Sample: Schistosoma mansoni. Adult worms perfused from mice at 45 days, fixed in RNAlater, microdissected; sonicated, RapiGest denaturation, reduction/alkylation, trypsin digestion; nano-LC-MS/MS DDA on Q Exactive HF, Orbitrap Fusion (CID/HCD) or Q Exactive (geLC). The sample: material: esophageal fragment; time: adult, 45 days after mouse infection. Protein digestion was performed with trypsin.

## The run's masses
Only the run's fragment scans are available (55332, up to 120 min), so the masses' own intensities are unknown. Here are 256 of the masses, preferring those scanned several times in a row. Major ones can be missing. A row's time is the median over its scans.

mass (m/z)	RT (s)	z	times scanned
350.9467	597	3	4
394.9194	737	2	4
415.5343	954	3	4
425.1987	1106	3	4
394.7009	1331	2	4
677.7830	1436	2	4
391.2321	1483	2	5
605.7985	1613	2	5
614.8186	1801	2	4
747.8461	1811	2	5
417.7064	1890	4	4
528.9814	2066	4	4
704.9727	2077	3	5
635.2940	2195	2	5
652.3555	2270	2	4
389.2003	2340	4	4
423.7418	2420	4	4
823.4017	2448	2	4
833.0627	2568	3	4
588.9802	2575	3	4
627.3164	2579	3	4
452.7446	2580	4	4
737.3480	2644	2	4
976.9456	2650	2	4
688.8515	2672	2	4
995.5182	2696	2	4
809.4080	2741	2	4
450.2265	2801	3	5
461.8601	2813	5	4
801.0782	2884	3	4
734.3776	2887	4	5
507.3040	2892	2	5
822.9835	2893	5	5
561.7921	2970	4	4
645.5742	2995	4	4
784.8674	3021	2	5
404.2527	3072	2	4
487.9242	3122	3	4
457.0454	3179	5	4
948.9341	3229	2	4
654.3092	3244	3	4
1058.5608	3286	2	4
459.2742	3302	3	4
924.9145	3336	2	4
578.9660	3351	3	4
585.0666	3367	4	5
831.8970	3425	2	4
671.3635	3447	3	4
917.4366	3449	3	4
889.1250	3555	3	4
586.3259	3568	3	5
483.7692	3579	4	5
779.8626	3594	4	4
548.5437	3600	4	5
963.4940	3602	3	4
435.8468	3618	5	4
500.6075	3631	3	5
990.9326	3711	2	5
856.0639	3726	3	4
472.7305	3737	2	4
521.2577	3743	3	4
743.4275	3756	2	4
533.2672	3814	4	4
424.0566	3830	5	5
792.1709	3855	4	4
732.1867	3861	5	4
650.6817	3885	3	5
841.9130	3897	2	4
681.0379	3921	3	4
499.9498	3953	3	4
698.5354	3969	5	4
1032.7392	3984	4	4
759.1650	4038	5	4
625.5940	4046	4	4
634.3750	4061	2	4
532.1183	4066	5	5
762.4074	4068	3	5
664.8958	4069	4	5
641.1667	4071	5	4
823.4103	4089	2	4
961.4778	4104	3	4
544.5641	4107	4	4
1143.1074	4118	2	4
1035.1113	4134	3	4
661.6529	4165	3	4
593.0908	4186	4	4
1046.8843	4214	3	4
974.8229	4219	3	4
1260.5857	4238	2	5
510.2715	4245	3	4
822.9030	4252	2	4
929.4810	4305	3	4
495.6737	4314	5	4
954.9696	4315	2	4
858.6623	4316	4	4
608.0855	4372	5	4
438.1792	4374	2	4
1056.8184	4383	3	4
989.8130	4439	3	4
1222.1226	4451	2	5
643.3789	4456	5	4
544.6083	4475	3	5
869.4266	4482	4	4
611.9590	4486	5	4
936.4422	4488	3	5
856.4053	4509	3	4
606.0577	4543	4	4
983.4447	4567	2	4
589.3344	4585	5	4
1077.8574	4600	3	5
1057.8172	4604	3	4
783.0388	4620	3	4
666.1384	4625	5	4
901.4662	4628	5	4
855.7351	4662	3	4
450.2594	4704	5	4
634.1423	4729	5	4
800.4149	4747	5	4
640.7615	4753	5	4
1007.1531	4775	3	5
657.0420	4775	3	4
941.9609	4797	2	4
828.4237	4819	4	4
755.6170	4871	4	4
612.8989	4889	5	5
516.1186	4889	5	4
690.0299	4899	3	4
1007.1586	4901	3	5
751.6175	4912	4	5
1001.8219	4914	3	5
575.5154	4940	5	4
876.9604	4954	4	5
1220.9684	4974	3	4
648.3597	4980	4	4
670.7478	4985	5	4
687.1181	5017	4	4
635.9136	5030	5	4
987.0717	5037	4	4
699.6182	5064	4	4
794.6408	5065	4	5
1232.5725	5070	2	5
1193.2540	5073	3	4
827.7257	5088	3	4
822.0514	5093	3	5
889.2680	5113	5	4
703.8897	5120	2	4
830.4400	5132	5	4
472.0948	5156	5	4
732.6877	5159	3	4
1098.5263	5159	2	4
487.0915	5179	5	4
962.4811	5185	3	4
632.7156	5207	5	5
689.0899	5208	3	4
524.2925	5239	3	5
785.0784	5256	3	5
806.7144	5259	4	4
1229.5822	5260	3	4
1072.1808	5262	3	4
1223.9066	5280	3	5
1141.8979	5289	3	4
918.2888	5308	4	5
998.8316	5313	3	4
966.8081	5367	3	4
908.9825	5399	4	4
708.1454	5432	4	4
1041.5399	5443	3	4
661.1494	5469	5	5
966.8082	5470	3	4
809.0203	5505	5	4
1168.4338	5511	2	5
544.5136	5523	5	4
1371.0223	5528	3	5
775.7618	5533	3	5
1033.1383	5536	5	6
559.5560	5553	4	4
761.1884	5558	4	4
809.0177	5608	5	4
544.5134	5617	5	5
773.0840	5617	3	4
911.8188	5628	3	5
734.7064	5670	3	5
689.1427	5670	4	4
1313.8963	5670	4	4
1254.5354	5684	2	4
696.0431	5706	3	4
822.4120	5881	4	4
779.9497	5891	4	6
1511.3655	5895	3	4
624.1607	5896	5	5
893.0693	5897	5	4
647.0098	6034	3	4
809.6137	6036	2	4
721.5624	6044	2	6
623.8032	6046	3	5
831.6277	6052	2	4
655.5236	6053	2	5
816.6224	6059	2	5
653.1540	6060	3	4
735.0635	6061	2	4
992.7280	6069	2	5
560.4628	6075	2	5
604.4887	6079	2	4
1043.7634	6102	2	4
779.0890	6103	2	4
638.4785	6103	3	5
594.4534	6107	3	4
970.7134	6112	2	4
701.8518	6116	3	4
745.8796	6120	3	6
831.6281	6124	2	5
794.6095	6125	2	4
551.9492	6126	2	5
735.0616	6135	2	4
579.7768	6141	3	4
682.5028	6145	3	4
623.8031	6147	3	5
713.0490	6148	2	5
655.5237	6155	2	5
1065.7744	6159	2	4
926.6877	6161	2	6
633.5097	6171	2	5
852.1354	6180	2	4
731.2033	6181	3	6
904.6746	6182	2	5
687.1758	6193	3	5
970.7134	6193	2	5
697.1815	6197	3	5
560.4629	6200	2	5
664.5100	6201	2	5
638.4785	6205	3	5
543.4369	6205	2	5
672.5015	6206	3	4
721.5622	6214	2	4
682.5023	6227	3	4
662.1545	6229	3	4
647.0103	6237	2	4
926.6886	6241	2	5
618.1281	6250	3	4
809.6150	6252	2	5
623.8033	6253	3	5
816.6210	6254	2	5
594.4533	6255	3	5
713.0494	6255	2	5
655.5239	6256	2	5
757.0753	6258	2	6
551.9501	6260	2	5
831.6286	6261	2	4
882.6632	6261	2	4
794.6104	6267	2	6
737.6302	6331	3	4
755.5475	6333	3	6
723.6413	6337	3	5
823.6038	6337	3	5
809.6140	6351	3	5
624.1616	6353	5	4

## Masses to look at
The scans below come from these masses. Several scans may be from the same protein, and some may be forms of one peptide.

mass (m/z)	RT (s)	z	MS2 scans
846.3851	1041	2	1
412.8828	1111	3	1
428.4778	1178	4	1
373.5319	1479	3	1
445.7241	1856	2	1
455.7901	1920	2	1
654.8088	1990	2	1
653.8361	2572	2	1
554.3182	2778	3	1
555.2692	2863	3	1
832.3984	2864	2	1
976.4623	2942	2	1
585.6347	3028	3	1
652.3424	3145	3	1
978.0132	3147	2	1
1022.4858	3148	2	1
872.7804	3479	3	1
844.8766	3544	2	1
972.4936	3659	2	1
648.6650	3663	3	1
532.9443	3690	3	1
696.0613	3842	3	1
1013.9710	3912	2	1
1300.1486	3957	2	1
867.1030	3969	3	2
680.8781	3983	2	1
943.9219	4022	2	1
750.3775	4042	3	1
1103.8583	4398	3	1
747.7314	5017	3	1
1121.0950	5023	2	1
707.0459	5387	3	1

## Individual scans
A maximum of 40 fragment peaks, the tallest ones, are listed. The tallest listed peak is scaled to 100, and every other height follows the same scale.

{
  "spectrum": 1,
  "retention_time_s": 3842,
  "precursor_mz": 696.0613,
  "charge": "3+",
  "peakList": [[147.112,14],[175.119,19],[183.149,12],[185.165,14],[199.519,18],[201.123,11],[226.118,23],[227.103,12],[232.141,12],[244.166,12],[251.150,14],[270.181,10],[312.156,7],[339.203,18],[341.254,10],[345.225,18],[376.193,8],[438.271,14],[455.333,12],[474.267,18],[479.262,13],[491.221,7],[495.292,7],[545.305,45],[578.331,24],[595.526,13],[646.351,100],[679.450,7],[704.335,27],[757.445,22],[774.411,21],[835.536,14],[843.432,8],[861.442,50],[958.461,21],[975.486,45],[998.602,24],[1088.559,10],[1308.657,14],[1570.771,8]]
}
Proposed sequence: VKLPQIVGYLNSQTAELGR, high, 99%
Protein: non-specific serine/threonine protein kinase (A0A5K4ELN3)
Explained peaks:
- y1+, 175.119
- y2+, 232.141
- y3+, 345.225
- y4+, 474.267
- y5+, 545.305
- y6+, 646.351
- y7+, 774.411
- y8+, 861.442
- y9+, 975.486
- y12+, 1308.657
- b3+, 341.254
- b6+, 679.450
- b8+, 835.536
- b9+, 998.602
- y8-H2O+, 843.432
- y9-NH3+, 958.461
- internal PQ, 226.118
- internal IVG, 270.181
- internal LPQ, 339.203
- internal PQIV, 438.271
- internal PQIVG, 495.292

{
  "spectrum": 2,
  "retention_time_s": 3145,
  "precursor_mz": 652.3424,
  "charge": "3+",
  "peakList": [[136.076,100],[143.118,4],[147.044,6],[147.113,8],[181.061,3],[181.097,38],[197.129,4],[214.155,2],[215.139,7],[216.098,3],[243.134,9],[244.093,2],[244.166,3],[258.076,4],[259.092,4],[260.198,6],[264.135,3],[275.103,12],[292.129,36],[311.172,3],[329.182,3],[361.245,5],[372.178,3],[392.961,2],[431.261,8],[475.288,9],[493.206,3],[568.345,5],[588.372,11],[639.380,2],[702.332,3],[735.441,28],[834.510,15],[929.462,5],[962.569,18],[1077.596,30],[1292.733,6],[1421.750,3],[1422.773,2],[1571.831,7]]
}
Proposed sequence: YQIEESKDGAVFLNTLK, high, 99%
Protein: non-specific serine/threonine protein kinase (A0A5K4ELN3)
Explained peaks:
- y1+, 147.113
- y2+, 260.198
- y3+, 361.245
- y4+, 475.288
- y5+, 588.372
- y6+, 735.441
- y7+, 834.510
- y9+, 962.569
- y10+, 1077.596
- y12+, 1292.733
- b2+, 292.129
- b2-NH3+, 275.103
- a2+, 264.135
- internal TL-H2O, 197.129
- internal TL, 215.139
- internal NT, 216.098
- internal IE, 243.134
- internal DGA, 244.093
- internal EE, 259.092
- internal LNT-H2O, 311.172
- internal LNT, 329.182
- internal IEE, 372.178
- imm. Y, 136.076

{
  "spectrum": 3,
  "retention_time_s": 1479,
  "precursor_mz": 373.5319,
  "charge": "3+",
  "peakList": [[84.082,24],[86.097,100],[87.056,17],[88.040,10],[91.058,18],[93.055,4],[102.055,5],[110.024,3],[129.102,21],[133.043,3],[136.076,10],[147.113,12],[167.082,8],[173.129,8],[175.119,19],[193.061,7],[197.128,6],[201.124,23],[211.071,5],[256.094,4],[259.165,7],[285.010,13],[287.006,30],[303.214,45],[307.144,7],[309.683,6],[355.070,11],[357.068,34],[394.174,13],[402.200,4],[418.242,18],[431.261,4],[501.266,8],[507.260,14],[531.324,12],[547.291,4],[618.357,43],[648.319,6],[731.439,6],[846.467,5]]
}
Proposed sequence: NGTDLSLDKR, high, 99%
Protein: non-specific serine/threonine protein kinase (A0A5K4ELN3)
Explained peaks:
- y1+, 175.119
- y2+, 303.214
- y3+, 418.242
- y4+, 531.324
- y5+, 618.357
- y5++, 309.683
- y6+, 731.439
- y7+, 846.467
- b3-NH3+, 256.094
- a1+, 87.056
- internal LS-CO, 173.129
- internal LS, 201.124
- imm. K-NH3, 84.082
- imm. L/I, 86.097
- imm. D, 88.040
Probably mixed in: SKGEVILSC(cam)K/3 at m/z 374.21, with y1+ 147.113, y2+ 307.144, y3+ 394.174, b4+ 402.200, b5+ 501.266, y4+ 507.260

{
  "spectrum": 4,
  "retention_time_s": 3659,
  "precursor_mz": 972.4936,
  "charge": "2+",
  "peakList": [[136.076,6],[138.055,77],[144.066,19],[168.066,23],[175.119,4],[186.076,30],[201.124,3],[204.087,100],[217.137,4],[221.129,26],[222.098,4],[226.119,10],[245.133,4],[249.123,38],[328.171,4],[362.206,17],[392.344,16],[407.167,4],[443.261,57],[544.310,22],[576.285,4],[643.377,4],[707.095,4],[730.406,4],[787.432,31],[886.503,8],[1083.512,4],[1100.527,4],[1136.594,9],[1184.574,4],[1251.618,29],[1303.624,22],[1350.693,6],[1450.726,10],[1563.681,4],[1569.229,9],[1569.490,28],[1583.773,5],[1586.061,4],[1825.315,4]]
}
Proposed sequence: TFIMTVDYSVGSVTPQAK, high, 99%
Protein: non-specific serine/threonine protein kinase (A0A5K4ELN3)
Explained peaks:
- y4+, 443.261
- y5+, 544.310
- y6+, 643.377
- y7+, 730.406
- y8+, 787.432
- y9+, 886.503
- y11+, 1136.594
- y12+, 1251.618
- y13+, 1350.693
- b2+, 249.123
- b3+, 362.206
- y2-NH3+, 201.124
- b5-H2O+, 576.285
- a2+, 221.129
- imm. Y, 136.076

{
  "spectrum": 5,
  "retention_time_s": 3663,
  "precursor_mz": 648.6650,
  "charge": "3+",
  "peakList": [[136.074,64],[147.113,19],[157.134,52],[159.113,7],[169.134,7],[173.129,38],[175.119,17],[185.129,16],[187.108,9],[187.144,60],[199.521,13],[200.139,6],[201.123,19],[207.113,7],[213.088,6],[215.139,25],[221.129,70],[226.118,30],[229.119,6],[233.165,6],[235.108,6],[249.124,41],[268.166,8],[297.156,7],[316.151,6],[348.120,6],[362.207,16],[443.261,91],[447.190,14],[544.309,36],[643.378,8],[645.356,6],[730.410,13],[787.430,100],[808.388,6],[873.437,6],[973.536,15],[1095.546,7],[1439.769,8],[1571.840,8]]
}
Same neutral mass as scan 4, in a different charge state and at about the same time. Shared peaks include scan 4's b2+, b3+, y4+, y5+, y6+, y7+ and y8+.
Proposed sequence: TFIMTVDYSVGSVTPQAK, high, 99%
Protein: non-specific serine/threonine protein kinase (A0A5K4ELN3)
Explained peaks:
- y1+, 147.113
- y4+, 443.261
- y5+, 544.309
- y6+, 643.378
- y7+, 730.410
- y8+, 787.430
- y10+, 973.536
- b2+, 249.124
- b3+, 362.207
- b7+, 808.388
- y2-H2O+, 200.139
- y2-NH3+, 201.123
- a2+, 221.129
- internal SV-CO, 159.113
- internal SV, 187.108
- internal PQ, 226.118
- internal PQA, 297.156
- internal TVD, 316.151
- internal MTVD, 447.190
- imm. Y, 136.074

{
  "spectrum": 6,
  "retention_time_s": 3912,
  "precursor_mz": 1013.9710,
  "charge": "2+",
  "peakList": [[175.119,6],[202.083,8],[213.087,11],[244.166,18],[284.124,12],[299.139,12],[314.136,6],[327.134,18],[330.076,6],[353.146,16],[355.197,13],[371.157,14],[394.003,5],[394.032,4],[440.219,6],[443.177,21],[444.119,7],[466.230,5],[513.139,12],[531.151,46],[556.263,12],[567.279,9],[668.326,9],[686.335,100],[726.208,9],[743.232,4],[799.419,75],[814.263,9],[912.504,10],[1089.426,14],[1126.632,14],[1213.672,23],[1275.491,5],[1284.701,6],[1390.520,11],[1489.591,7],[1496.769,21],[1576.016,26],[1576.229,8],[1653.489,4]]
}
Proposed sequence: C(pyrocam)DANSPDASITILPTDEPK, medium, 70%; else other, very low, 30%
Protein: Erythrocyte membrane protein, putative (A0A5K4F7L8), if the peptide is right
Explained peaks:
- y2+, 244.166
- y6+, 686.335
- y7+, 799.419
- y8+, 912.504
- y10+, 1126.632
- y11+, 1213.672
- y12+, 1284.701
- y14+, 1496.769
- b3+, 330.076
- b4+, 444.119
- b5+, 531.151
- b7+, 743.232
- b8+, 814.263
- y3-H2O+, 355.197
- y6-H2O+, 668.326
- b5-H2O+, 513.139
- b7-NH3+, 726.208
- internal NS, 202.083
- internal PD, 213.087
- internal PDA, 284.124
- internal PTD, 314.136
- internal SPDA, 371.157
- internal PTDE, 443.177

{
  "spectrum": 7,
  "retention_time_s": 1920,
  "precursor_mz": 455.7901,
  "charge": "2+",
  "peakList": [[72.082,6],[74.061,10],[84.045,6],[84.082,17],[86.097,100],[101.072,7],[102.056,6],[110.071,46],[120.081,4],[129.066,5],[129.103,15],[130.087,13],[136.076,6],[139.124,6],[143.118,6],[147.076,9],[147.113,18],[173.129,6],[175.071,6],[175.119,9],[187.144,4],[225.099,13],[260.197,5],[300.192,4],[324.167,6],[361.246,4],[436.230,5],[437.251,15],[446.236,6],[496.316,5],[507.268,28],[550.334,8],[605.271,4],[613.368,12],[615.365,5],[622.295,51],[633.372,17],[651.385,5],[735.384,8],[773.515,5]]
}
Proposed sequence: HSVIITIK, high, 99%
Protein: non-specific serine/threonine protein kinase (A0A5K4ELN3)
Explained peaks:
- y1+, 147.113
- y2+, 260.197
- y3+, 361.246
- y7+, 773.515
- b2+, 225.099
- b3+, 324.167
- b4+, 437.251
- b5+, 550.334
- b6+, 651.385
- y1-H2O+, 129.103
- y1-NH3+, 130.087
- b6-H2O+, 633.372
- internal SVI, 300.192
- imm. V, 72.082
- imm. T, 74.061
- imm. K-NH3, 84.082
- imm. L/I, 86.097
- imm. H, 110.071
Probably mixed in: SSIDAFNR/2 at m/z 455.23, with b2+ 175.071, y1+ 175.119, y3+ 436.230, y4+ 507.268, y5+ 622.295, y6+ 735.384

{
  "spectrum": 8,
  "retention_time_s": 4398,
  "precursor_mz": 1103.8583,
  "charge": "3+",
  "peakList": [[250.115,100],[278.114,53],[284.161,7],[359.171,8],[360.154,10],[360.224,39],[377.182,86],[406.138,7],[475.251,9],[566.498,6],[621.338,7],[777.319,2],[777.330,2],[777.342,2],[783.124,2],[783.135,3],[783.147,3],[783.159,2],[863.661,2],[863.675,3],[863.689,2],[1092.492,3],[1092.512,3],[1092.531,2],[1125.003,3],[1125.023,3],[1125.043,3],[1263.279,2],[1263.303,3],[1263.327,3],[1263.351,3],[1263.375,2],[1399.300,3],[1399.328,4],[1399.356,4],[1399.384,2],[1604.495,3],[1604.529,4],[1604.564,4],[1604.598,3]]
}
Proposed sequence: NYVMSLTINDLTEKDSGLYEC(cam)EIFNGVGK, low, 60%; else other, low, 40%
Protein: non-specific serine/threonine protein kinase (A0A5K4ELN3), if the peptide is right
Explained peaks:
- y4+, 360.224
- y6+, 621.338
- b2+, 278.114
- b3+, 377.182
- b3-H2O+, 359.171
- b3-NH3+, 360.154
- a2+, 250.115

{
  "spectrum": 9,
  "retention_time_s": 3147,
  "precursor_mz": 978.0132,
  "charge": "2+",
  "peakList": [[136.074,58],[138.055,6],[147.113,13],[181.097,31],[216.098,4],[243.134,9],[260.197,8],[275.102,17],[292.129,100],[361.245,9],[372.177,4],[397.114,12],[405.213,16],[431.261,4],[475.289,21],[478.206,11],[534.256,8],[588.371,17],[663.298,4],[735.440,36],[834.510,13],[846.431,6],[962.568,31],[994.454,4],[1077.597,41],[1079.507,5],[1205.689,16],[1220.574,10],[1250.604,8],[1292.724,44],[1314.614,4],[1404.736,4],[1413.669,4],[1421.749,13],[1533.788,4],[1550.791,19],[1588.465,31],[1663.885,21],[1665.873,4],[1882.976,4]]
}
The same neutral mass as scan 2, in a different charge state and at about the same time. The peaks in common include that scan's y3+, y4+, y5+, y6+, y7+, y9+, y10+ and y12+.
Proposed sequence: YQIEESKDGAVFLNTLK, high, 99%
Protein: non-specific serine/threonine protein kinase (A0A5K4ELN3)
Explained peaks:
- y1+, 147.113
- y2+, 260.197
- y3+, 361.245
- y4+, 475.289
- y5+, 588.371
- y6+, 735.440
- y7+, 834.510
- y9+, 962.568
- y10+, 1077.597
- y11+, 1205.689
- y12+, 1292.724
- y15+, 1663.885
- b2+, 292.129
- b3+, 405.213
- b4+, 534.256
- b5+, 663.298
- b11+, 1220.574
- y13-NH3+, 1404.736
- y14-NH3+, 1533.788
- b2-NH3+, 275.102
- internal NT, 216.098
- internal IE, 243.134
- internal IEE, 372.177
- imm. Y, 136.074

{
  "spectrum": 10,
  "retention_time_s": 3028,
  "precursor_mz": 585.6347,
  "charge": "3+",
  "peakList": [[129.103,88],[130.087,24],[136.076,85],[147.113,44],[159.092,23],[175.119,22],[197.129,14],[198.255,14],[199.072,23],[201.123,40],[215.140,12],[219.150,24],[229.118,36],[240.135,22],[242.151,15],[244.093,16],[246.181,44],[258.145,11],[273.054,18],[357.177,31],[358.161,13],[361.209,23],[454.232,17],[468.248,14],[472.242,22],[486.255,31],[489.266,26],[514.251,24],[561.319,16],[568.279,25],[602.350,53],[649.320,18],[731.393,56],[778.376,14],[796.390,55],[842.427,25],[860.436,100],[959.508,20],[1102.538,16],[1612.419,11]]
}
Proposed sequence: VEKEYFVEELQDVK, high, 99%
Protein: non-specific serine/threonine protein kinase (A0A5K4ELN3)
Explained peaks:
- y1+, 147.113
- y2+, 246.181
- y3+, 361.209
- y4+, 489.266
- y5+, 602.350
- y6+, 731.393
- y7+, 860.436
- y8+, 959.508
- b2+, 229.118
- b4+, 486.255
- b5+, 649.320
- b6+, 796.390
- y1-H2O+, 129.103
- y1-NH3+, 130.087
- y4-NH3+, 472.242
- y7-H2O+, 842.427
- b4-H2O+, 468.248
- b6-H2O+, 778.376
- a2+, 201.123
- internal EK-H2O, 240.135
- internal LQ, 242.151
- internal QD, 244.093
- internal EK, 258.145
- internal LQD, 357.177
- internal VEE, 358.161
- internal KEYF, 568.279
- imm. Y, 136.076

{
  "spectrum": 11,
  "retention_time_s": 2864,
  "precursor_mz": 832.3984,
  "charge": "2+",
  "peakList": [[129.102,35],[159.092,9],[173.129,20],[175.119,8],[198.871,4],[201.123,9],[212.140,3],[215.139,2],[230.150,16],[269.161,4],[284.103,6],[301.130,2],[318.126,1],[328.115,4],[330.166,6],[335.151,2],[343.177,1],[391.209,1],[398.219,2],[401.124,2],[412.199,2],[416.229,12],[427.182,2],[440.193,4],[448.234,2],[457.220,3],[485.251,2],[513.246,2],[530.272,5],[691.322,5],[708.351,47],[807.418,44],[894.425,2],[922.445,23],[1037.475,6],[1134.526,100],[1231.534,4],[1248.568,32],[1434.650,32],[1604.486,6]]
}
Proposed sequence: TKWNPDDVPYLC(cam)R, high, 99%
Protein: Erythrocyte membrane protein, putative (A0A5K4F7L8)
Explained peaks:
- y1+, 175.119
- y2+, 335.151
- y3+, 448.234
- y5+, 708.351
- y6+, 807.418
- y7+, 922.445
- y8+, 1037.475
- y9+, 1134.526
- y10+, 1248.568
- y11+, 1434.650
- b2+, 230.150
- b3+, 416.229
- b4+, 530.272
- y2-NH3+, 318.126
- y5-NH3+, 691.322
- y10-NH3+, 1231.534
- b2-H2O+, 212.140
- b3-H2O+, 398.219
- b4-NH3+, 513.246
- internal WN, 301.130
- internal PDD, 328.115
- internal PDDV, 427.182
- imm. W, 159.092

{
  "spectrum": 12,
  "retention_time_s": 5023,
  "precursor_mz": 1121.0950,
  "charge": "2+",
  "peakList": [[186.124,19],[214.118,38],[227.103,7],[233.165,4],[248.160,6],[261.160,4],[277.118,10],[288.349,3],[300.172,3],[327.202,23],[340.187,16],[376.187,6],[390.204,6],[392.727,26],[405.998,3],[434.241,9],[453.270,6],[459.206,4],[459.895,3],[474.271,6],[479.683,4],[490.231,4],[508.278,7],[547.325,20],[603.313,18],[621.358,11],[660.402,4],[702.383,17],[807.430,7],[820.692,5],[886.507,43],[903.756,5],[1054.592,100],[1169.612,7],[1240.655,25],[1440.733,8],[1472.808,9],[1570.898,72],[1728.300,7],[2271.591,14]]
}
Proposed sequence: NVIFEVVAEADPAPEILWTK, high, 99%
Protein: non-specific serine/threonine protein kinase (A0A5K4ELN3)
Explained peaks:
- y2+, 248.160
- y3+, 434.241
- y4+, 547.325
- y5+, 660.402
- y7+, 886.507
- y9+, 1054.592
- y10+, 1169.612
- y11+, 1240.655
- y13+, 1440.733
- b2+, 214.118
- b3+, 327.202
- b4+, 474.271
- b5+, 603.313
- b6+, 702.383
- a2+, 186.124
- internal PE, 227.103
- internal IF-CO, 233.165
- internal IF, 261.160
- internal FE, 277.118
- internal LW, 300.172
- internal PEI, 340.187
- internal FEV, 376.187
- internal IFE, 390.204
- internal PEIL, 453.270
- internal PAPEI, 508.278
- internal PAPEIL, 621.358

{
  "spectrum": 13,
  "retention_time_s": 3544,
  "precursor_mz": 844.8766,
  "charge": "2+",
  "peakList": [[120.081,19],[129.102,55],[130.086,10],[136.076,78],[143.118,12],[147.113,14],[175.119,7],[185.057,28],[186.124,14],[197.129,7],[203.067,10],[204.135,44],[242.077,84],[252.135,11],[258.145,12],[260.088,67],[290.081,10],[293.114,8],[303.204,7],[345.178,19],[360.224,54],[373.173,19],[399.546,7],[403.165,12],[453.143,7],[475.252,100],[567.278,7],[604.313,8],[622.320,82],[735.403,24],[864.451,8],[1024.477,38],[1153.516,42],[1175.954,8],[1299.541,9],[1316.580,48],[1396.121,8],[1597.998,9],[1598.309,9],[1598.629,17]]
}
Proposed sequence: DSGLYEC(cam)EIFN(deam)GVGK, high, 99%
Protein: non-specific serine/threonine protein kinase (A0A5K4ELN3)
Explained peaks:
- y1+, 147.113
- y2+, 204.135
- y3+, 303.204
- y4+, 360.224
- y5+, 475.252
- y6+, 622.320
- y7+, 735.403
- y8+, 864.451
- y9+, 1024.477
- y10+, 1153.516
- y11+, 1316.580
- b2+, 203.067
- b3+, 260.088
- b4+, 373.173
- y1-H2O+, 129.102
- y1-NH3+, 130.086
- y2-H2O+, 186.124
- b2-H2O+, 185.057
- b3-H2O+, 242.077
- a4+, 345.178
- internal SGL, 258.145
- internal EC(cam), 290.081
- internal YE, 293.114
- internal C(cam)EI, 403.165
- internal YEC(cam), 453.143
- imm. F, 120.081
- imm. Y, 136.076

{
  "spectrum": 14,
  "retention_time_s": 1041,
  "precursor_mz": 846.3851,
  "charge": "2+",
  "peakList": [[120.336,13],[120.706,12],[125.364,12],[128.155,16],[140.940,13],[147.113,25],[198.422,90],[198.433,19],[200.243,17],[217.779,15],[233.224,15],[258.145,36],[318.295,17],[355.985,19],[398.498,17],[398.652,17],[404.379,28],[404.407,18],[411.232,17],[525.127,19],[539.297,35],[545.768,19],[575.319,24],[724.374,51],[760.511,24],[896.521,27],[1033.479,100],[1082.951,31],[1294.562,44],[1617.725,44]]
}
Proposed sequence: unidentified

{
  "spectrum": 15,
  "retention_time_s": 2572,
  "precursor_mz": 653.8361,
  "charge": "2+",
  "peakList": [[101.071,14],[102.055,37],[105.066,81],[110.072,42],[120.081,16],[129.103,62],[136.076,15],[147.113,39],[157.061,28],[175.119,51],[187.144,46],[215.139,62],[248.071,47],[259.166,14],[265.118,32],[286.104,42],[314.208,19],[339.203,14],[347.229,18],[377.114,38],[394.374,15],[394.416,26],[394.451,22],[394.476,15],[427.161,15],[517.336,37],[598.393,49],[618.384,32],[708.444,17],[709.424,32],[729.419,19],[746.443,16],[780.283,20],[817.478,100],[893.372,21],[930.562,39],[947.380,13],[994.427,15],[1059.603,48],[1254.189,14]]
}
Proposed sequence: SC(cam)ELAQTGISLK, high, 99%
Protein: Golgin subfamily A member 2 (A0A3Q0KLJ2)
Explained peaks:
- y1+, 147.113
- y3+, 347.229
- y5+, 517.336
- y6+, 618.384
- y7+, 746.443
- y8+, 817.478
- y9+, 930.562
- y10+, 1059.603
- b2+, 248.071
- b3+, 377.114
- y1-H2O+, 129.103
- y7-NH3+, 729.419
- internal ISL, 314.208
- imm. Q, 101.071
- imm. E, 102.055

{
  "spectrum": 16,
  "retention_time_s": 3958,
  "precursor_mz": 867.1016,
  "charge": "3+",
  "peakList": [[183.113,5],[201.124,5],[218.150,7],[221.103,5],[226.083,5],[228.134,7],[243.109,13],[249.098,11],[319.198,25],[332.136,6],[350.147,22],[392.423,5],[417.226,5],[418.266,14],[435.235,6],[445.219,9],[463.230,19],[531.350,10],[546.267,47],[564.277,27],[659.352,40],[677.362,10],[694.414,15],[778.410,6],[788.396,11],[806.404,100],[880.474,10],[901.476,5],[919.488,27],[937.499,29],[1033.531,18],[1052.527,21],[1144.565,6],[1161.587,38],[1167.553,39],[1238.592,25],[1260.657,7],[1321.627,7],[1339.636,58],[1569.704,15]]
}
Proposed sequence: (pyro)-QHTLTLEINQVTADDGGEYLVTAK, high, 99%
Protein: non-specific serine/threonine protein kinase (A0A5K4ELN3)
Explained peaks:
- y2+, 218.150
- y3+, 319.198
- y4+, 418.266
- y5+, 531.350
- y6+, 694.414
- y8+, 880.474
- y9+, 937.499
- y10+, 1052.527
- y11+, 1167.553
- y12+, 1238.592
- y13+, 1339.636
- b2+, 249.098
- b3+, 350.147
- b4+, 463.230
- b5+, 564.277
- b6+, 677.362
- b7+, 806.404
- b8+, 919.488
- b9+, 1033.531
- b10+, 1161.587
- b11+, 1260.657
- y2-NH3+, 201.124
- y13-H2O+, 1321.627
- b3-H2O+, 332.136
- b4-H2O+, 445.219
- b5-H2O+, 546.267
- b6-H2O+, 659.352
- b7-H2O+, 788.396
- b8-H2O+, 901.476
- b10-NH3+, 1144.565
- a2+, 221.103
- a4+, 435.235
- a7+, 778.410
- internal IN, 228.134
- internal NQ, 243.109

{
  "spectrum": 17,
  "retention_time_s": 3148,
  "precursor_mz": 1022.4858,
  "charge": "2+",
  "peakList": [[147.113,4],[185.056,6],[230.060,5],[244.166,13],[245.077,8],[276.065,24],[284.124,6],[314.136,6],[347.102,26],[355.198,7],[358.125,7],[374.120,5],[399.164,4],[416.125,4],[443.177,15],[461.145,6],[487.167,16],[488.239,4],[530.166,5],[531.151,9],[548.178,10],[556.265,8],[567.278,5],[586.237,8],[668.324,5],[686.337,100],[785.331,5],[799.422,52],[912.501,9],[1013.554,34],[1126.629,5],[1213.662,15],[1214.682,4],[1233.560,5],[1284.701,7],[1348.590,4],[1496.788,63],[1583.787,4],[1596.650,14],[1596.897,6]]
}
Proposed sequence: C(cam)DANSPDASITILPTDEPK, high, 99%
Protein: Erythrocyte membrane protein, putative (A0A5K4F7L8)
Explained peaks:
- y1+, 147.113
- y2+, 244.166
- y4+, 488.239
- y6+, 686.337
- y7+, 799.422
- y8+, 912.501
- y9+, 1013.554
- y10+, 1126.629
- y11+, 1213.662
- y12+, 1284.701
- y14+, 1496.788
- b2+, 276.065
- b3+, 347.102
- b4+, 461.145
- b5+, 548.178
- y3-H2O+, 355.198
- y6-H2O+, 668.324
- b5-H2O+, 530.166
- b5-NH3+, 531.151
- internal DE, 245.077
- internal PDA, 284.124
- internal PTD, 314.136
- internal PTDE, 443.177

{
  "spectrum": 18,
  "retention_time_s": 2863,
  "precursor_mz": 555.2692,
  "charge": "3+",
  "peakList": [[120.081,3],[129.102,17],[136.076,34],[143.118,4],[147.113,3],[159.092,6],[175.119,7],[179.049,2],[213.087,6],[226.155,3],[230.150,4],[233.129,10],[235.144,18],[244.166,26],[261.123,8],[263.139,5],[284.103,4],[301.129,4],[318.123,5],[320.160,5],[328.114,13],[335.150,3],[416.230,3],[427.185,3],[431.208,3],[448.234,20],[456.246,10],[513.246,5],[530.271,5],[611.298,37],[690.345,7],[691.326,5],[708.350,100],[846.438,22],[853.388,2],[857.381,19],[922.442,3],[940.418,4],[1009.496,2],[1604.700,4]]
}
Same neutral mass as scan 11, in a different charge state and at about the same time. Shared peaks include scan 11's b2+, b3+, b4+, y1+, y2+, y3+, y5+ and y7+.
Proposed sequence: TKWNPDDVPYLC(cam)R, high, 98%
Protein: Erythrocyte membrane protein, putative (A0A5K4F7L8)
Explained peaks:
- y1+, 175.119
- y2+, 335.150
- y3+, 448.234
- y4+, 611.298
- y5+, 708.350
- y7+, 922.442
- b2+, 230.150
- b3+, 416.230
- b4+, 530.271
- b7+, 857.381
- y2-NH3+, 318.123
- y3-NH3+, 431.208
- y5-NH3+, 691.326
- b4-NH3+, 513.246
- internal PD, 213.087
- internal PY-CO, 233.129
- internal PY, 261.123
- internal WN, 301.129
- internal PDD, 328.114
- internal PDDV, 427.185
- imm. Y, 136.076
- imm. W, 159.092
Probably mixed in: VYGVSFPDPK/2 at m/z 554.79, with y1+ 147.113, y2+ 244.166, b2+ 263.139, b3+ 320.160, y4+ 456.246, y6+ 690.345, y8+ 846.438, y9+ 1009.496

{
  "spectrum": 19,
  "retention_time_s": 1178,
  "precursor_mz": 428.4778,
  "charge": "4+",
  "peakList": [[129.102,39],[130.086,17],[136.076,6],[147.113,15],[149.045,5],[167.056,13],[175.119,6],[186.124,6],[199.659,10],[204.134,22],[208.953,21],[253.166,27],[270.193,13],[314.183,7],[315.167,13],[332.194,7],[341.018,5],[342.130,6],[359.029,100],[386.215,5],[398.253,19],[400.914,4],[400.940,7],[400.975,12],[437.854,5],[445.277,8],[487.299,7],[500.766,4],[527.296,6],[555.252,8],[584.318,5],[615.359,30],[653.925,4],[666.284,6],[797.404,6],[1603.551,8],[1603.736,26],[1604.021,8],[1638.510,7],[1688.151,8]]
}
Proposed sequence: LRQEGQGRPEDIQGK, high, 99%
Protein: Spliceosome-associated protein CWC15 homolog (G4LVC1)
Explained peaks:
- y1+, 147.113
- y2+, 204.134
- y3+, 332.194
- y4+, 445.277
- b2+, 270.193
- b3+, 398.253
- b4+, 527.296
- b5+, 584.318
- y1-H2O+, 129.102
- y1-NH3+, 130.086
- y2-H2O+, 186.124
- y3-H2O+, 314.183
- y3-NH3+, 315.167
- b2-NH3+, 253.166
- internal PED, 342.130

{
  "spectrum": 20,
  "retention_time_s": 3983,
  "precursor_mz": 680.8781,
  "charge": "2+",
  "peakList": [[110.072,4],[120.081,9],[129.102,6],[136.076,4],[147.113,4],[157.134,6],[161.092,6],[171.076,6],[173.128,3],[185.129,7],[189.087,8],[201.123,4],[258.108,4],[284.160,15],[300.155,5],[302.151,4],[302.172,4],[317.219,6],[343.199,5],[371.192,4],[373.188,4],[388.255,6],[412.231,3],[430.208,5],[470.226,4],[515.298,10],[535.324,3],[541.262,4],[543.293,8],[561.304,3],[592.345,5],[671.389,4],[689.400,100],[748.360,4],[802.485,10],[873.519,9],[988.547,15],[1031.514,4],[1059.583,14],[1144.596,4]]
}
Proposed sequence: TSLADAIPGFAGLK, high, 99%
Protein: non-specific serine/threonine protein kinase (A0A5K4ELN3)
Explained peaks:
- y1+, 147.113
- y3+, 317.219
- y4+, 388.255
- y5+, 535.324
- y6+, 592.345
- y7+, 689.400
- y8+, 802.485
- y9+, 873.519
- y10+, 988.547
- y11+, 1059.583
- b2+, 189.087
- b3+, 302.172
- y1-H2O+, 129.102
- b2-H2O+, 171.076
- b3-H2O+, 284.160
- b5-H2O+, 470.226
- b6-H2O+, 541.262
- a2+, 161.092
- internal LA-CO, 157.134
- internal SL-CO, 173.128
- internal LA, 185.129
- internal SL, 201.123
- internal ADA, 258.108
- internal LAD, 300.155
- internal PGF, 302.151
- internal LADA, 371.192
- internal PGFA, 373.188
- internal PGFAG, 430.208
- internal PGFAGL, 543.293
- imm. F, 120.081

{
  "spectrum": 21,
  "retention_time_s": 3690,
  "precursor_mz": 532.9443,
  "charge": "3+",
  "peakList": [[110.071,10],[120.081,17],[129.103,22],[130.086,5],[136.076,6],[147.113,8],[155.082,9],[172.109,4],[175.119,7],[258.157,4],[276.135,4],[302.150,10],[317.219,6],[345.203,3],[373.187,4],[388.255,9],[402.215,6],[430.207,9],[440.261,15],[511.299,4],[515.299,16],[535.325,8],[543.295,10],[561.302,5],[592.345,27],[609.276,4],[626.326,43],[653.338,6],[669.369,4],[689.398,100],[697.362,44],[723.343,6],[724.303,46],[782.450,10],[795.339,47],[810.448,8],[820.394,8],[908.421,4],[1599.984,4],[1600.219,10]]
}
Compared with scan 20, this peptide measures about 236.07 Da heavier. Shared peaks include scan 20's y1+, y3+, y4+, y5+, y6+ and y7+.
Proposed sequence: RTS(ph)LADAIPGFAGLK, fairly high, 95%
Protein: non-specific serine/threonine protein kinase (A0A5K4ELN3)
Explained peaks:
- y1+, 147.113
- y3+, 317.219
- y4+, 388.255
- y5+, 535.325
- y6+, 592.345
- y7+, 689.398
- y7++, 345.203
- b2+, 258.157
- b5+, 609.276
- b6+, 724.303
- b7+, 795.339
- b8+, 908.421
- y1-H2O+, 129.103
- y1-NH3+, 130.086
- b4-H3PO4+, 440.261
- b5-H3PO4+, 511.299
- b6-H3PO4+, 626.326
- b7-H3PO4+, 697.362
- b8-H3PO4+, 810.448
- internal PG, 155.082
- internal GFA, 276.135
- internal PGF, 302.150
- internal PGFA, 373.187
- internal PGFAG, 430.207
- internal PGFAGL, 543.295
- imm. F, 120.081

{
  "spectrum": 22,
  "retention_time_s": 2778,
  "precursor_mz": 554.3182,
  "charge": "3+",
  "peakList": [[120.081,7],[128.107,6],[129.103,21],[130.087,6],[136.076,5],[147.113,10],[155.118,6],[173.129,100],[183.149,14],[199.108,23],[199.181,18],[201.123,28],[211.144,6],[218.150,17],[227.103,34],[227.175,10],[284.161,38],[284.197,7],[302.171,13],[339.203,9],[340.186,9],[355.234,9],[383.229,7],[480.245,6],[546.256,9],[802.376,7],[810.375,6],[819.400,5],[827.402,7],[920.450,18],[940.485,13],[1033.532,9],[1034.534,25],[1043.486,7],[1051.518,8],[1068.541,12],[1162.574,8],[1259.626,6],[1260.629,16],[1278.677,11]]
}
Proposed sequence: LLGVPIQIQQSHAEK, high, 98%
Protein: Putative splicing factor (G4VNH9)
Explained peaks:
- y1+, 147.113
- y7+, 827.402
- y8+, 940.485
- y9+, 1068.541
- y11+, 1278.677
- b2+, 227.175
- b3+, 284.197
- y1-H2O+, 129.103
- y1-NH3+, 130.087
- y7-NH3+, 810.375
- y9-NH3+, 1051.518
- a2+, 199.181

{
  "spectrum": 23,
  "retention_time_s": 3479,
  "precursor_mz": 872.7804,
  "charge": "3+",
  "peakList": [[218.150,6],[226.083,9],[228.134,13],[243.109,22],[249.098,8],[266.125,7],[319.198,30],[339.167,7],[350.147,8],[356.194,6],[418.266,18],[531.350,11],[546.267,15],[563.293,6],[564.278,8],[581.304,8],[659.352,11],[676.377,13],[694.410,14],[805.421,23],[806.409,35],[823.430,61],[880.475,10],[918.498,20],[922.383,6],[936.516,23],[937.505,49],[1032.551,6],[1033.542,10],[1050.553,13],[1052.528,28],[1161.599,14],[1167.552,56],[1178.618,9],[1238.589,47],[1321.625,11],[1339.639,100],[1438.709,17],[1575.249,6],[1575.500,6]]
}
Compared with scan 16, the neutral mass is about 17.04 Da heavier. Shared peaks include that scan's y5+, y6+, y8+, y9+, y10+, y11+, y12+ and y13+. Moved by the same mass: scan 16's b5+ to 581.304, b7+ to 823.430, b8+ to 936.516, b9+ to 1050.553, b10+ to 1178.618.
Proposed sequence: QHTLTLEINQVTADDGGEYLVTAK, high, 99%
Protein: non-specific serine/threonine protein kinase (A0A5K4ELN3)
Explained peaks:
- y2+, 218.150
- y3+, 319.198
- y4+, 418.266
- y5+, 531.350
- y6+, 694.410
- y8+, 880.475
- y9+, 937.505
- y10+, 1052.528
- y11+, 1167.552
- y12+, 1238.589
- y13+, 1339.639
- y14+, 1438.709
- b2+, 266.125
- b5+, 581.304
- b7+, 823.430
- b8+, 936.516
- b9+, 1050.553
- b10+, 1178.618
- y13-H2O+, 1321.625
- b2-NH3+, 249.098
- b3-NH3+, 350.147
- b5-H2O+, 563.293
- b5-NH3+, 564.278
- b6-H2O+, 676.377
- b7-H2O+, 805.421
- b7-NH3+, 806.409
- b8-H2O+, 918.498
- b9-H2O+, 1032.551
- b10-NH3+, 1161.599
- internal IN, 228.134
- internal NQ, 243.109
- internal INQ, 356.194

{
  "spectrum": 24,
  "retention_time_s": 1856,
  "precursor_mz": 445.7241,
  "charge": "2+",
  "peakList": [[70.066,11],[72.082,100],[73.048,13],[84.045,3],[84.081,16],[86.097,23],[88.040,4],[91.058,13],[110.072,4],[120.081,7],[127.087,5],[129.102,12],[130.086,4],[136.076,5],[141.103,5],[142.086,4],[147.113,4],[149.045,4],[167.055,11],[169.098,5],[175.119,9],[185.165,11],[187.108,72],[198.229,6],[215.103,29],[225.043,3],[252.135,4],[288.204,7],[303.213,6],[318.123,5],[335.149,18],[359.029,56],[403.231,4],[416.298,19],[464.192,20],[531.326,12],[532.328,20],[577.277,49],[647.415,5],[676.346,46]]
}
Proposed sequence: DVVLEC(cam)R, high, 99%
Protein: non-specific serine/threonine protein kinase (A0A5K4ELN3)
Explained peaks:
- y1+, 175.119
- y2+, 335.149
- y3+, 464.192
- y4+, 577.277
- y5+, 676.346
- b2+, 215.103
- y2-NH3+, 318.123
- a1+, 88.040
- a2+, 187.108
- imm. V, 72.082
- imm. E-H2O, 84.045
- imm. L/I, 86.097

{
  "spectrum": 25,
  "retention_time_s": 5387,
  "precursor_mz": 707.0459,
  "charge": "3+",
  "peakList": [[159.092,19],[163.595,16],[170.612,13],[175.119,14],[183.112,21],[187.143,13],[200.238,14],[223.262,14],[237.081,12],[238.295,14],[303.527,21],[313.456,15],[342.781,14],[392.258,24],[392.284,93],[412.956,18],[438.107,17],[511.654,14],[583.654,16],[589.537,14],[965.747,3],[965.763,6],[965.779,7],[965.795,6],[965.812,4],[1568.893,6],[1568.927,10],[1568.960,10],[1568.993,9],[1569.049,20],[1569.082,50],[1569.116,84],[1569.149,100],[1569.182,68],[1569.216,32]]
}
Proposed sequence: unknown

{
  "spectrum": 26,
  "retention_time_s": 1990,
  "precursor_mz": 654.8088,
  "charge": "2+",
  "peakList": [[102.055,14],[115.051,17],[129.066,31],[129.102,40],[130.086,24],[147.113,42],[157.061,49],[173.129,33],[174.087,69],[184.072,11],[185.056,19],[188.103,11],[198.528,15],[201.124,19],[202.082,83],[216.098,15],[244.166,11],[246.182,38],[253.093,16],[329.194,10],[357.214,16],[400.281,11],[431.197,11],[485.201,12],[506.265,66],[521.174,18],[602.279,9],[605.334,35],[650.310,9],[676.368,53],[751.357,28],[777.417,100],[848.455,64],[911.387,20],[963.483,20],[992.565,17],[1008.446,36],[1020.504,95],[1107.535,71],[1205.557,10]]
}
Proposed sequence: NSSGDATAVMEVK, high, 99%
Protein: non-specific serine/threonine protein kinase (A0A5K4ELN3)
Explained peaks:
- y1+, 147.113
- y2+, 246.182
- y4+, 506.265
- y5+, 605.334
- y6+, 676.368
- y7+, 777.417
- y8+, 848.455
- y9+, 963.483
- y10+, 1020.504
- y11+, 1107.535
- b2+, 202.082
- y1-H2O+, 129.102
- y1-NH3+, 130.086
- y3-H2O+, 357.214
- b2-H2O+, 184.072
- b2-NH3+, 185.056
- a2+, 174.087
- internal AVME, 431.197
- imm. E, 102.055
Probably mixed in: WDPC(cam)TSSDVSR/2 at m/z 655.28, with y6+ 650.310, y7+ 751.357, y8+ 911.387, y9+ 1008.446

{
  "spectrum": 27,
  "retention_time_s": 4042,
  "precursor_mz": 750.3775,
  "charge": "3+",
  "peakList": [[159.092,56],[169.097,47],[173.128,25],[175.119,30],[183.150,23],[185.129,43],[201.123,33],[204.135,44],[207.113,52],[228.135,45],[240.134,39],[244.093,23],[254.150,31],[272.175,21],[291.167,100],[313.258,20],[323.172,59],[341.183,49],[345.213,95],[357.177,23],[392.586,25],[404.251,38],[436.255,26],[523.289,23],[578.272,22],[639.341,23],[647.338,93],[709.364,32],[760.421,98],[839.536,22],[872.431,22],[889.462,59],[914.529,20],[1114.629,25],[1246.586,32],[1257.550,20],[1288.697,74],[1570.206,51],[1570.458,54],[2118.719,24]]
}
Proposed sequence: PAATLSWYLNDQEINEISGK, high, 99%
Protein: non-specific serine/threonine protein kinase (A0A5K4ELN3)
Explained peaks:
- y2+, 204.135
- y3+, 291.167
- y4+, 404.251
- y6+, 647.338
- y7+, 760.421
- y8+, 889.462
- y11+, 1246.586
- b2+, 169.097
- b3+, 240.134
- b4+, 341.183
- b4-H2O+, 323.172
- b5-H2O+, 436.255
- b6-H2O+, 523.289
- b7-H2O+, 709.364
- b8-H2O+, 872.431
- internal LS-CO, 173.128
- internal LS, 201.123
- internal LN, 228.135
- internal DQ, 244.093
- internal EIN, 357.177
- imm. W, 159.092

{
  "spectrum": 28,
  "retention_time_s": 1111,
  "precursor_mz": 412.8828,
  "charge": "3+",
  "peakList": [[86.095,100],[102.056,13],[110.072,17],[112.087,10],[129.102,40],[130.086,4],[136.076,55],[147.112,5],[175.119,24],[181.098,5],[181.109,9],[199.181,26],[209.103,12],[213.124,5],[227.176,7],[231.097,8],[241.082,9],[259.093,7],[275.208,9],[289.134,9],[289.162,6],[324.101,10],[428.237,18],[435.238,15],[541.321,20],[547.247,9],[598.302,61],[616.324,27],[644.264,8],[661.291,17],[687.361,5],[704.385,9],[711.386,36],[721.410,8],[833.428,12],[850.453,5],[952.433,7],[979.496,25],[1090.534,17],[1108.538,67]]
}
Proposed sequence: KEEEYLNRR, high, 99%
Protein: non-specific serine/threonine protein kinase (A0A5K4ELN3)
Explained peaks:
- y1+, 175.119
- y5+, 721.410
- y6+, 850.453
- y7+, 979.496
- y8+, 1108.538
- y3-NH3+, 428.237
- y4-NH3+, 541.321
- y5-NH3+, 704.385
- y6-NH3+, 833.428
- y8-H2O+, 1090.534
- internal EE-CO, 231.097
- internal EE-H2O, 241.082
- internal EE, 259.093
- imm. L/I, 86.095
- imm. E, 102.056
- imm. R-NH3, 112.087
- imm. Y, 136.076

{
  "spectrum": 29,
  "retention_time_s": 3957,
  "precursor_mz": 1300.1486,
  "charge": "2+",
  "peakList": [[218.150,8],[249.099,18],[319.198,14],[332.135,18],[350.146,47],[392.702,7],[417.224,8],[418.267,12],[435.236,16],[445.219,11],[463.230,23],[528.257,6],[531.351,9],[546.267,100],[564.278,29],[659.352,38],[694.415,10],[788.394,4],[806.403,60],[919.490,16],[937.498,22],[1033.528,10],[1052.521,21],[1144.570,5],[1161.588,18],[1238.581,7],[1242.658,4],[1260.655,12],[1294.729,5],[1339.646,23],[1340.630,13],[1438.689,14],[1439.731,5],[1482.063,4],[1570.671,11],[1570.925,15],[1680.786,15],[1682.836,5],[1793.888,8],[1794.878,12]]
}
Same neutral mass as scan 16, at another charge and at about the same time. Shared peaks include that scan's y3+, y4+, y5+, y6+, y9+, y10+, y12+ and y13+.
Proposed sequence: (pyro)-QHTLTLEINQVTADDGGEYLVTAK, high, 99%
Protein: non-specific serine/threonine protein kinase (A0A5K4ELN3)
Explained peaks:
- y2+, 218.150
- y3+, 319.198
- y4+, 418.267
- y5+, 531.351
- y6+, 694.415
- y9+, 937.498
- y10+, 1052.521
- y12+, 1238.581
- y13+, 1339.646
- y17+, 1793.888
- b2+, 249.099
- b3+, 350.146
- b4+, 463.230
- b5+, 564.278
- b7+, 806.403
- b8+, 919.490
- b9+, 1033.528
- b10+, 1161.588
- b11+, 1260.655
- b3-H2O+, 332.135
- b4-H2O+, 445.219
- b5-H2O+, 546.267
- b6-H2O+, 659.352
- b7-H2O+, 788.394
- b10-NH3+, 1144.570
- b11-H2O+, 1242.658
- a4+, 435.236
- y17+ iso1, 1794.878

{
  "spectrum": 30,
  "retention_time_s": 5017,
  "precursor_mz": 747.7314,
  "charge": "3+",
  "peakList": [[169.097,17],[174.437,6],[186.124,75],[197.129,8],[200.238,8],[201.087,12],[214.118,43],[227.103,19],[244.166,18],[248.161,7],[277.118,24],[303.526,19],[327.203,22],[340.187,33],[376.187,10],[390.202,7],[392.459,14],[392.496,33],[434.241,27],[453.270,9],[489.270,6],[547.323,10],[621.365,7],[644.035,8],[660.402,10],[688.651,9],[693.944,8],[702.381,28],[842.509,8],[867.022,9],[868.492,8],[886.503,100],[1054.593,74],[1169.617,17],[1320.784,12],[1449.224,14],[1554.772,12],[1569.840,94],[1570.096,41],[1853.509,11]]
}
Same neutral mass as scan 12, in a different charge state and at about the same time. Shared peaks include scan 12's b6+, y2+, y3+, y4+, y5+, y7+, y9+ and y10+.
Proposed sequence: NVIFEVVAEADPAPEILWTK, high, 99%
Protein: non-specific serine/threonine protein kinase (A0A5K4ELN3)
Explained peaks:
- y2+, 248.161
- y3+, 434.241
- y4+, 547.323
- y5+, 660.402
- y7+, 886.503
- y9+, 1054.593
- y10+, 1169.617
- b2+, 214.118
- b3+, 327.203
- b6+, 702.381
- y7-H2O+, 868.492
- a2+, 186.124
- internal PA, 169.097
- internal AE, 201.087
- internal PE, 227.103
- internal FE, 277.118
- internal PEI, 340.187
- internal FEV, 376.187
- internal IFE, 390.202
- internal PEIL, 453.270
- internal VIFE, 489.270

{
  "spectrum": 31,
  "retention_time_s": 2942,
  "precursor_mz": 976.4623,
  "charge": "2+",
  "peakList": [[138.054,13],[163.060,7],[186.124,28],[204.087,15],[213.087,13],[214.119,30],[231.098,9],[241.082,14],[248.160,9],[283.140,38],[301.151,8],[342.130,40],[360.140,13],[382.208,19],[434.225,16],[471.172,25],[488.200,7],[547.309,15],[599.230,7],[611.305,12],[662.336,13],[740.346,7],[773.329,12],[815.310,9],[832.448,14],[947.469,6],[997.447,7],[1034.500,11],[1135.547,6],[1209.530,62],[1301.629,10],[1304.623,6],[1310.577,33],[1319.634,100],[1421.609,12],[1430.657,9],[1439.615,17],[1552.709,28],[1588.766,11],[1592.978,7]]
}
Proposed sequence: NVSVIETPDQEETDFTK, high, 99%
Protein: Thiamine diphosphokinase (A0A3Q0KE41)
Explained peaks:
- y2+, 248.160
- y5+, 611.305
- y6+, 740.346
- y8+, 997.447
- y10+, 1209.530
- y11+, 1310.577
- y12+, 1439.615
- y13+, 1552.709
- b2+, 214.119
- b3+, 301.151
- y12-H2O+, 1421.609
- b3-H2O+, 283.140
- b4-H2O+, 382.208
- a2+, 186.124
- internal PD, 213.087
- internal ET, 231.098
- internal EET-H2O, 342.130
- internal EET, 360.140
- internal QEET, 488.200
- internal PDQEE, 599.230

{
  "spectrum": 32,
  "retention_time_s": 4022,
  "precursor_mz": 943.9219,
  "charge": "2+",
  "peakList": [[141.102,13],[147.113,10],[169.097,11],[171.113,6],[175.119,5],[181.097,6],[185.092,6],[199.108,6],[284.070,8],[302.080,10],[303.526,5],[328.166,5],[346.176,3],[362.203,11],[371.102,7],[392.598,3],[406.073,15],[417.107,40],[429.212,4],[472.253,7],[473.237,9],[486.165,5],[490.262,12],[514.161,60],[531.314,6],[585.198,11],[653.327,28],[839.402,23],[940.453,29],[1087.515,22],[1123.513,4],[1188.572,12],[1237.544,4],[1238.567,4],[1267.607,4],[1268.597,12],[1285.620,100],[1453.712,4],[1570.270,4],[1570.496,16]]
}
Proposed sequence: C(cam)SADPAPTFTWYQNTK, high, 99%
Protein: non-specific serine/threonine protein kinase (A0A5K4ELN3)
Explained peaks:
- y1+, 147.113
- y3+, 362.203
- y4+, 490.262
- y5+, 653.327
- y6+, 839.402
- y7+, 940.453
- y8+, 1087.515
- y9+, 1188.572
- y10+, 1285.620
- y12+, 1453.712
- y4-H2O+, 472.253
- y4-NH3+, 473.237
- y10-H2O+, 1267.607
- y10-NH3+, 1268.597
- internal PA-CO, 141.102
- internal PA, 169.097
- internal PT-CO, 171.113
- internal PT-H2O, 181.097
- internal PT, 199.108
- internal PTF-H2O, 328.166
- internal PTF, 346.176

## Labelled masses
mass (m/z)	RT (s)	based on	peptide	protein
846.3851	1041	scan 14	unassigned	-
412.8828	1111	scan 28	KEEEYLNRR	non-specific serine/threonine protein kinase (A0A5K4ELN3)
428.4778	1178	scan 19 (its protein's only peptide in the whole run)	LRQEGQGRPEDIQGK	Spliceosome-associated protein CWC15 homolog (G4LVC1) (rests on one peptide)
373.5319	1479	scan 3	NGTDLSLDKR	non-specific serine/threonine protein kinase (A0A5K4ELN3)
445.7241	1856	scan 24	DVVLEC(cam)R	non-specific serine/threonine protein kinase (A0A5K4ELN3)
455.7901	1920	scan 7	HSVIITIK	non-specific serine/threonine protein kinase (A0A5K4ELN3)
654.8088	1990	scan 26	NSSGDATAVMEVK	non-specific serine/threonine protein kinase (A0A5K4ELN3)
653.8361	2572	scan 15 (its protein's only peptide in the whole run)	SC(cam)ELAQTGISLK	Golgin subfamily A member 2 (A0A3Q0KLJ2) (rests on one peptide)
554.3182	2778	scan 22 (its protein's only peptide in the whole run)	LLGVPIQIQQSHAEK	Putative splicing factor (G4VNH9) (rests on one peptide)
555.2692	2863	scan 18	TKWNPDDVPYLC(cam)R	Erythrocyte membrane protein, putative (A0A5K4F7L8)
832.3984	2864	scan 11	TKWNPDDVPYLC(cam)R	Erythrocyte membrane protein, putative (A0A5K4F7L8)
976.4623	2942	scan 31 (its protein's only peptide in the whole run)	NVSVIETPDQEETDFTK	Thiamine diphosphokinase (A0A3Q0KE41) (rests on one peptide)
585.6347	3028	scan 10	VEKEYFVEELQDVK	non-specific serine/threonine protein kinase (A0A5K4ELN3)
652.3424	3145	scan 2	YQIEESKDGAVFLNTLK	non-specific serine/threonine protein kinase (A0A5K4ELN3)
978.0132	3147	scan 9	YQIEESKDGAVFLNTLK	non-specific serine/threonine protein kinase (A0A5K4ELN3)
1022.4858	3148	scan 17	C(cam)DANSPDASITILPTDEPK	Erythrocyte membrane protein, putative (A0A5K4F7L8)
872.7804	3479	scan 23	QHTLTLEINQVTADDGGEYLVTAK	non-specific serine/threonine protein kinase (A0A5K4ELN3)
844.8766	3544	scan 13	DSGLYEC(cam)EIFN(deam)GVGK	non-specific serine/threonine protein kinase (A0A5K4ELN3)
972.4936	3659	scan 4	TFIMTVDYSVGSVTPQAK	non-specific serine/threonine protein kinase (A0A5K4ELN3)
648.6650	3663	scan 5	TFIMTVDYSVGSVTPQAK	non-specific serine/threonine protein kinase (A0A5K4ELN3)
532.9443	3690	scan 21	RTS(ph)LADAIPGFAGLK	non-specific serine/threonine protein kinase (A0A5K4ELN3)
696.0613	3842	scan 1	VKLPQIVGYLNSQTAELGR	non-specific serine/threonine protein kinase (A0A5K4ELN3)
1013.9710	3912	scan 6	C(pyrocam)DANSPDASITILPTDEPK (uncertain)	Erythrocyte membrane protein, putative (A0A5K4F7L8), if the peptide is right
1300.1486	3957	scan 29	(pyro)-QHTLTLEINQVTADDGGEYLVTAK	non-specific serine/threonine protein kinase (A0A5K4ELN3)
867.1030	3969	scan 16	(pyro)-QHTLTLEINQVTADDGGEYLVTAK	non-specific serine/threonine protein kinase (A0A5K4ELN3)
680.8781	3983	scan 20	TSLADAIPGFAGLK	non-specific serine/threonine protein kinase (A0A5K4ELN3)
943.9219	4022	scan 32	C(cam)SADPAPTFTWYQNTK	non-specific serine/threonine protein kinase (A0A5K4ELN3)
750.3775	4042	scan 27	PAATLSWYLNDQEINEISGK	non-specific serine/threonine protein kinase (A0A5K4ELN3)
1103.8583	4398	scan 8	NYVMSLTINDLTEKDSGLYEC(cam)EIFNGVGK (uncertain)	non-specific serine/threonine protein kinase (A0A5K4ELN3), if the peptide is right
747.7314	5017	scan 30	NVIFEVVAEADPAPEILWTK	non-specific serine/threonine protein kinase (A0A5K4ELN3)
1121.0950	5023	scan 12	NVIFEVVAEADPAPEILWTK	non-specific serine/threonine protein kinase (A0A5K4ELN3)
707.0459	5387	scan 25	unassigned	-

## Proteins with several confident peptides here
- Scans 1, 2, 3, 4, 5, 7, 9, 10, 12, 13, 16, 20, 21, 23, 24, 26, 27, 28, 29, 30 and 32: 16 peptides of non-specific serine/threonine protein kinase (A0A5K4ELN3). These scans cover residues 21-40, 61-84, 136-155, 230-252, 261-277, 295-307, 379-393, 409-445, 449-458, 468-475, 538-546, 575-589 and 596-609 of its 6393 residues. Scan 8 may belong here too.
- Scans 11, 17 and 18: 2 peptides of Erythrocyte membrane protein, putative (A0A5K4F7L8). These scans cover residues 2179-2210 of its 2266 residues. Scan 6 may belong here too.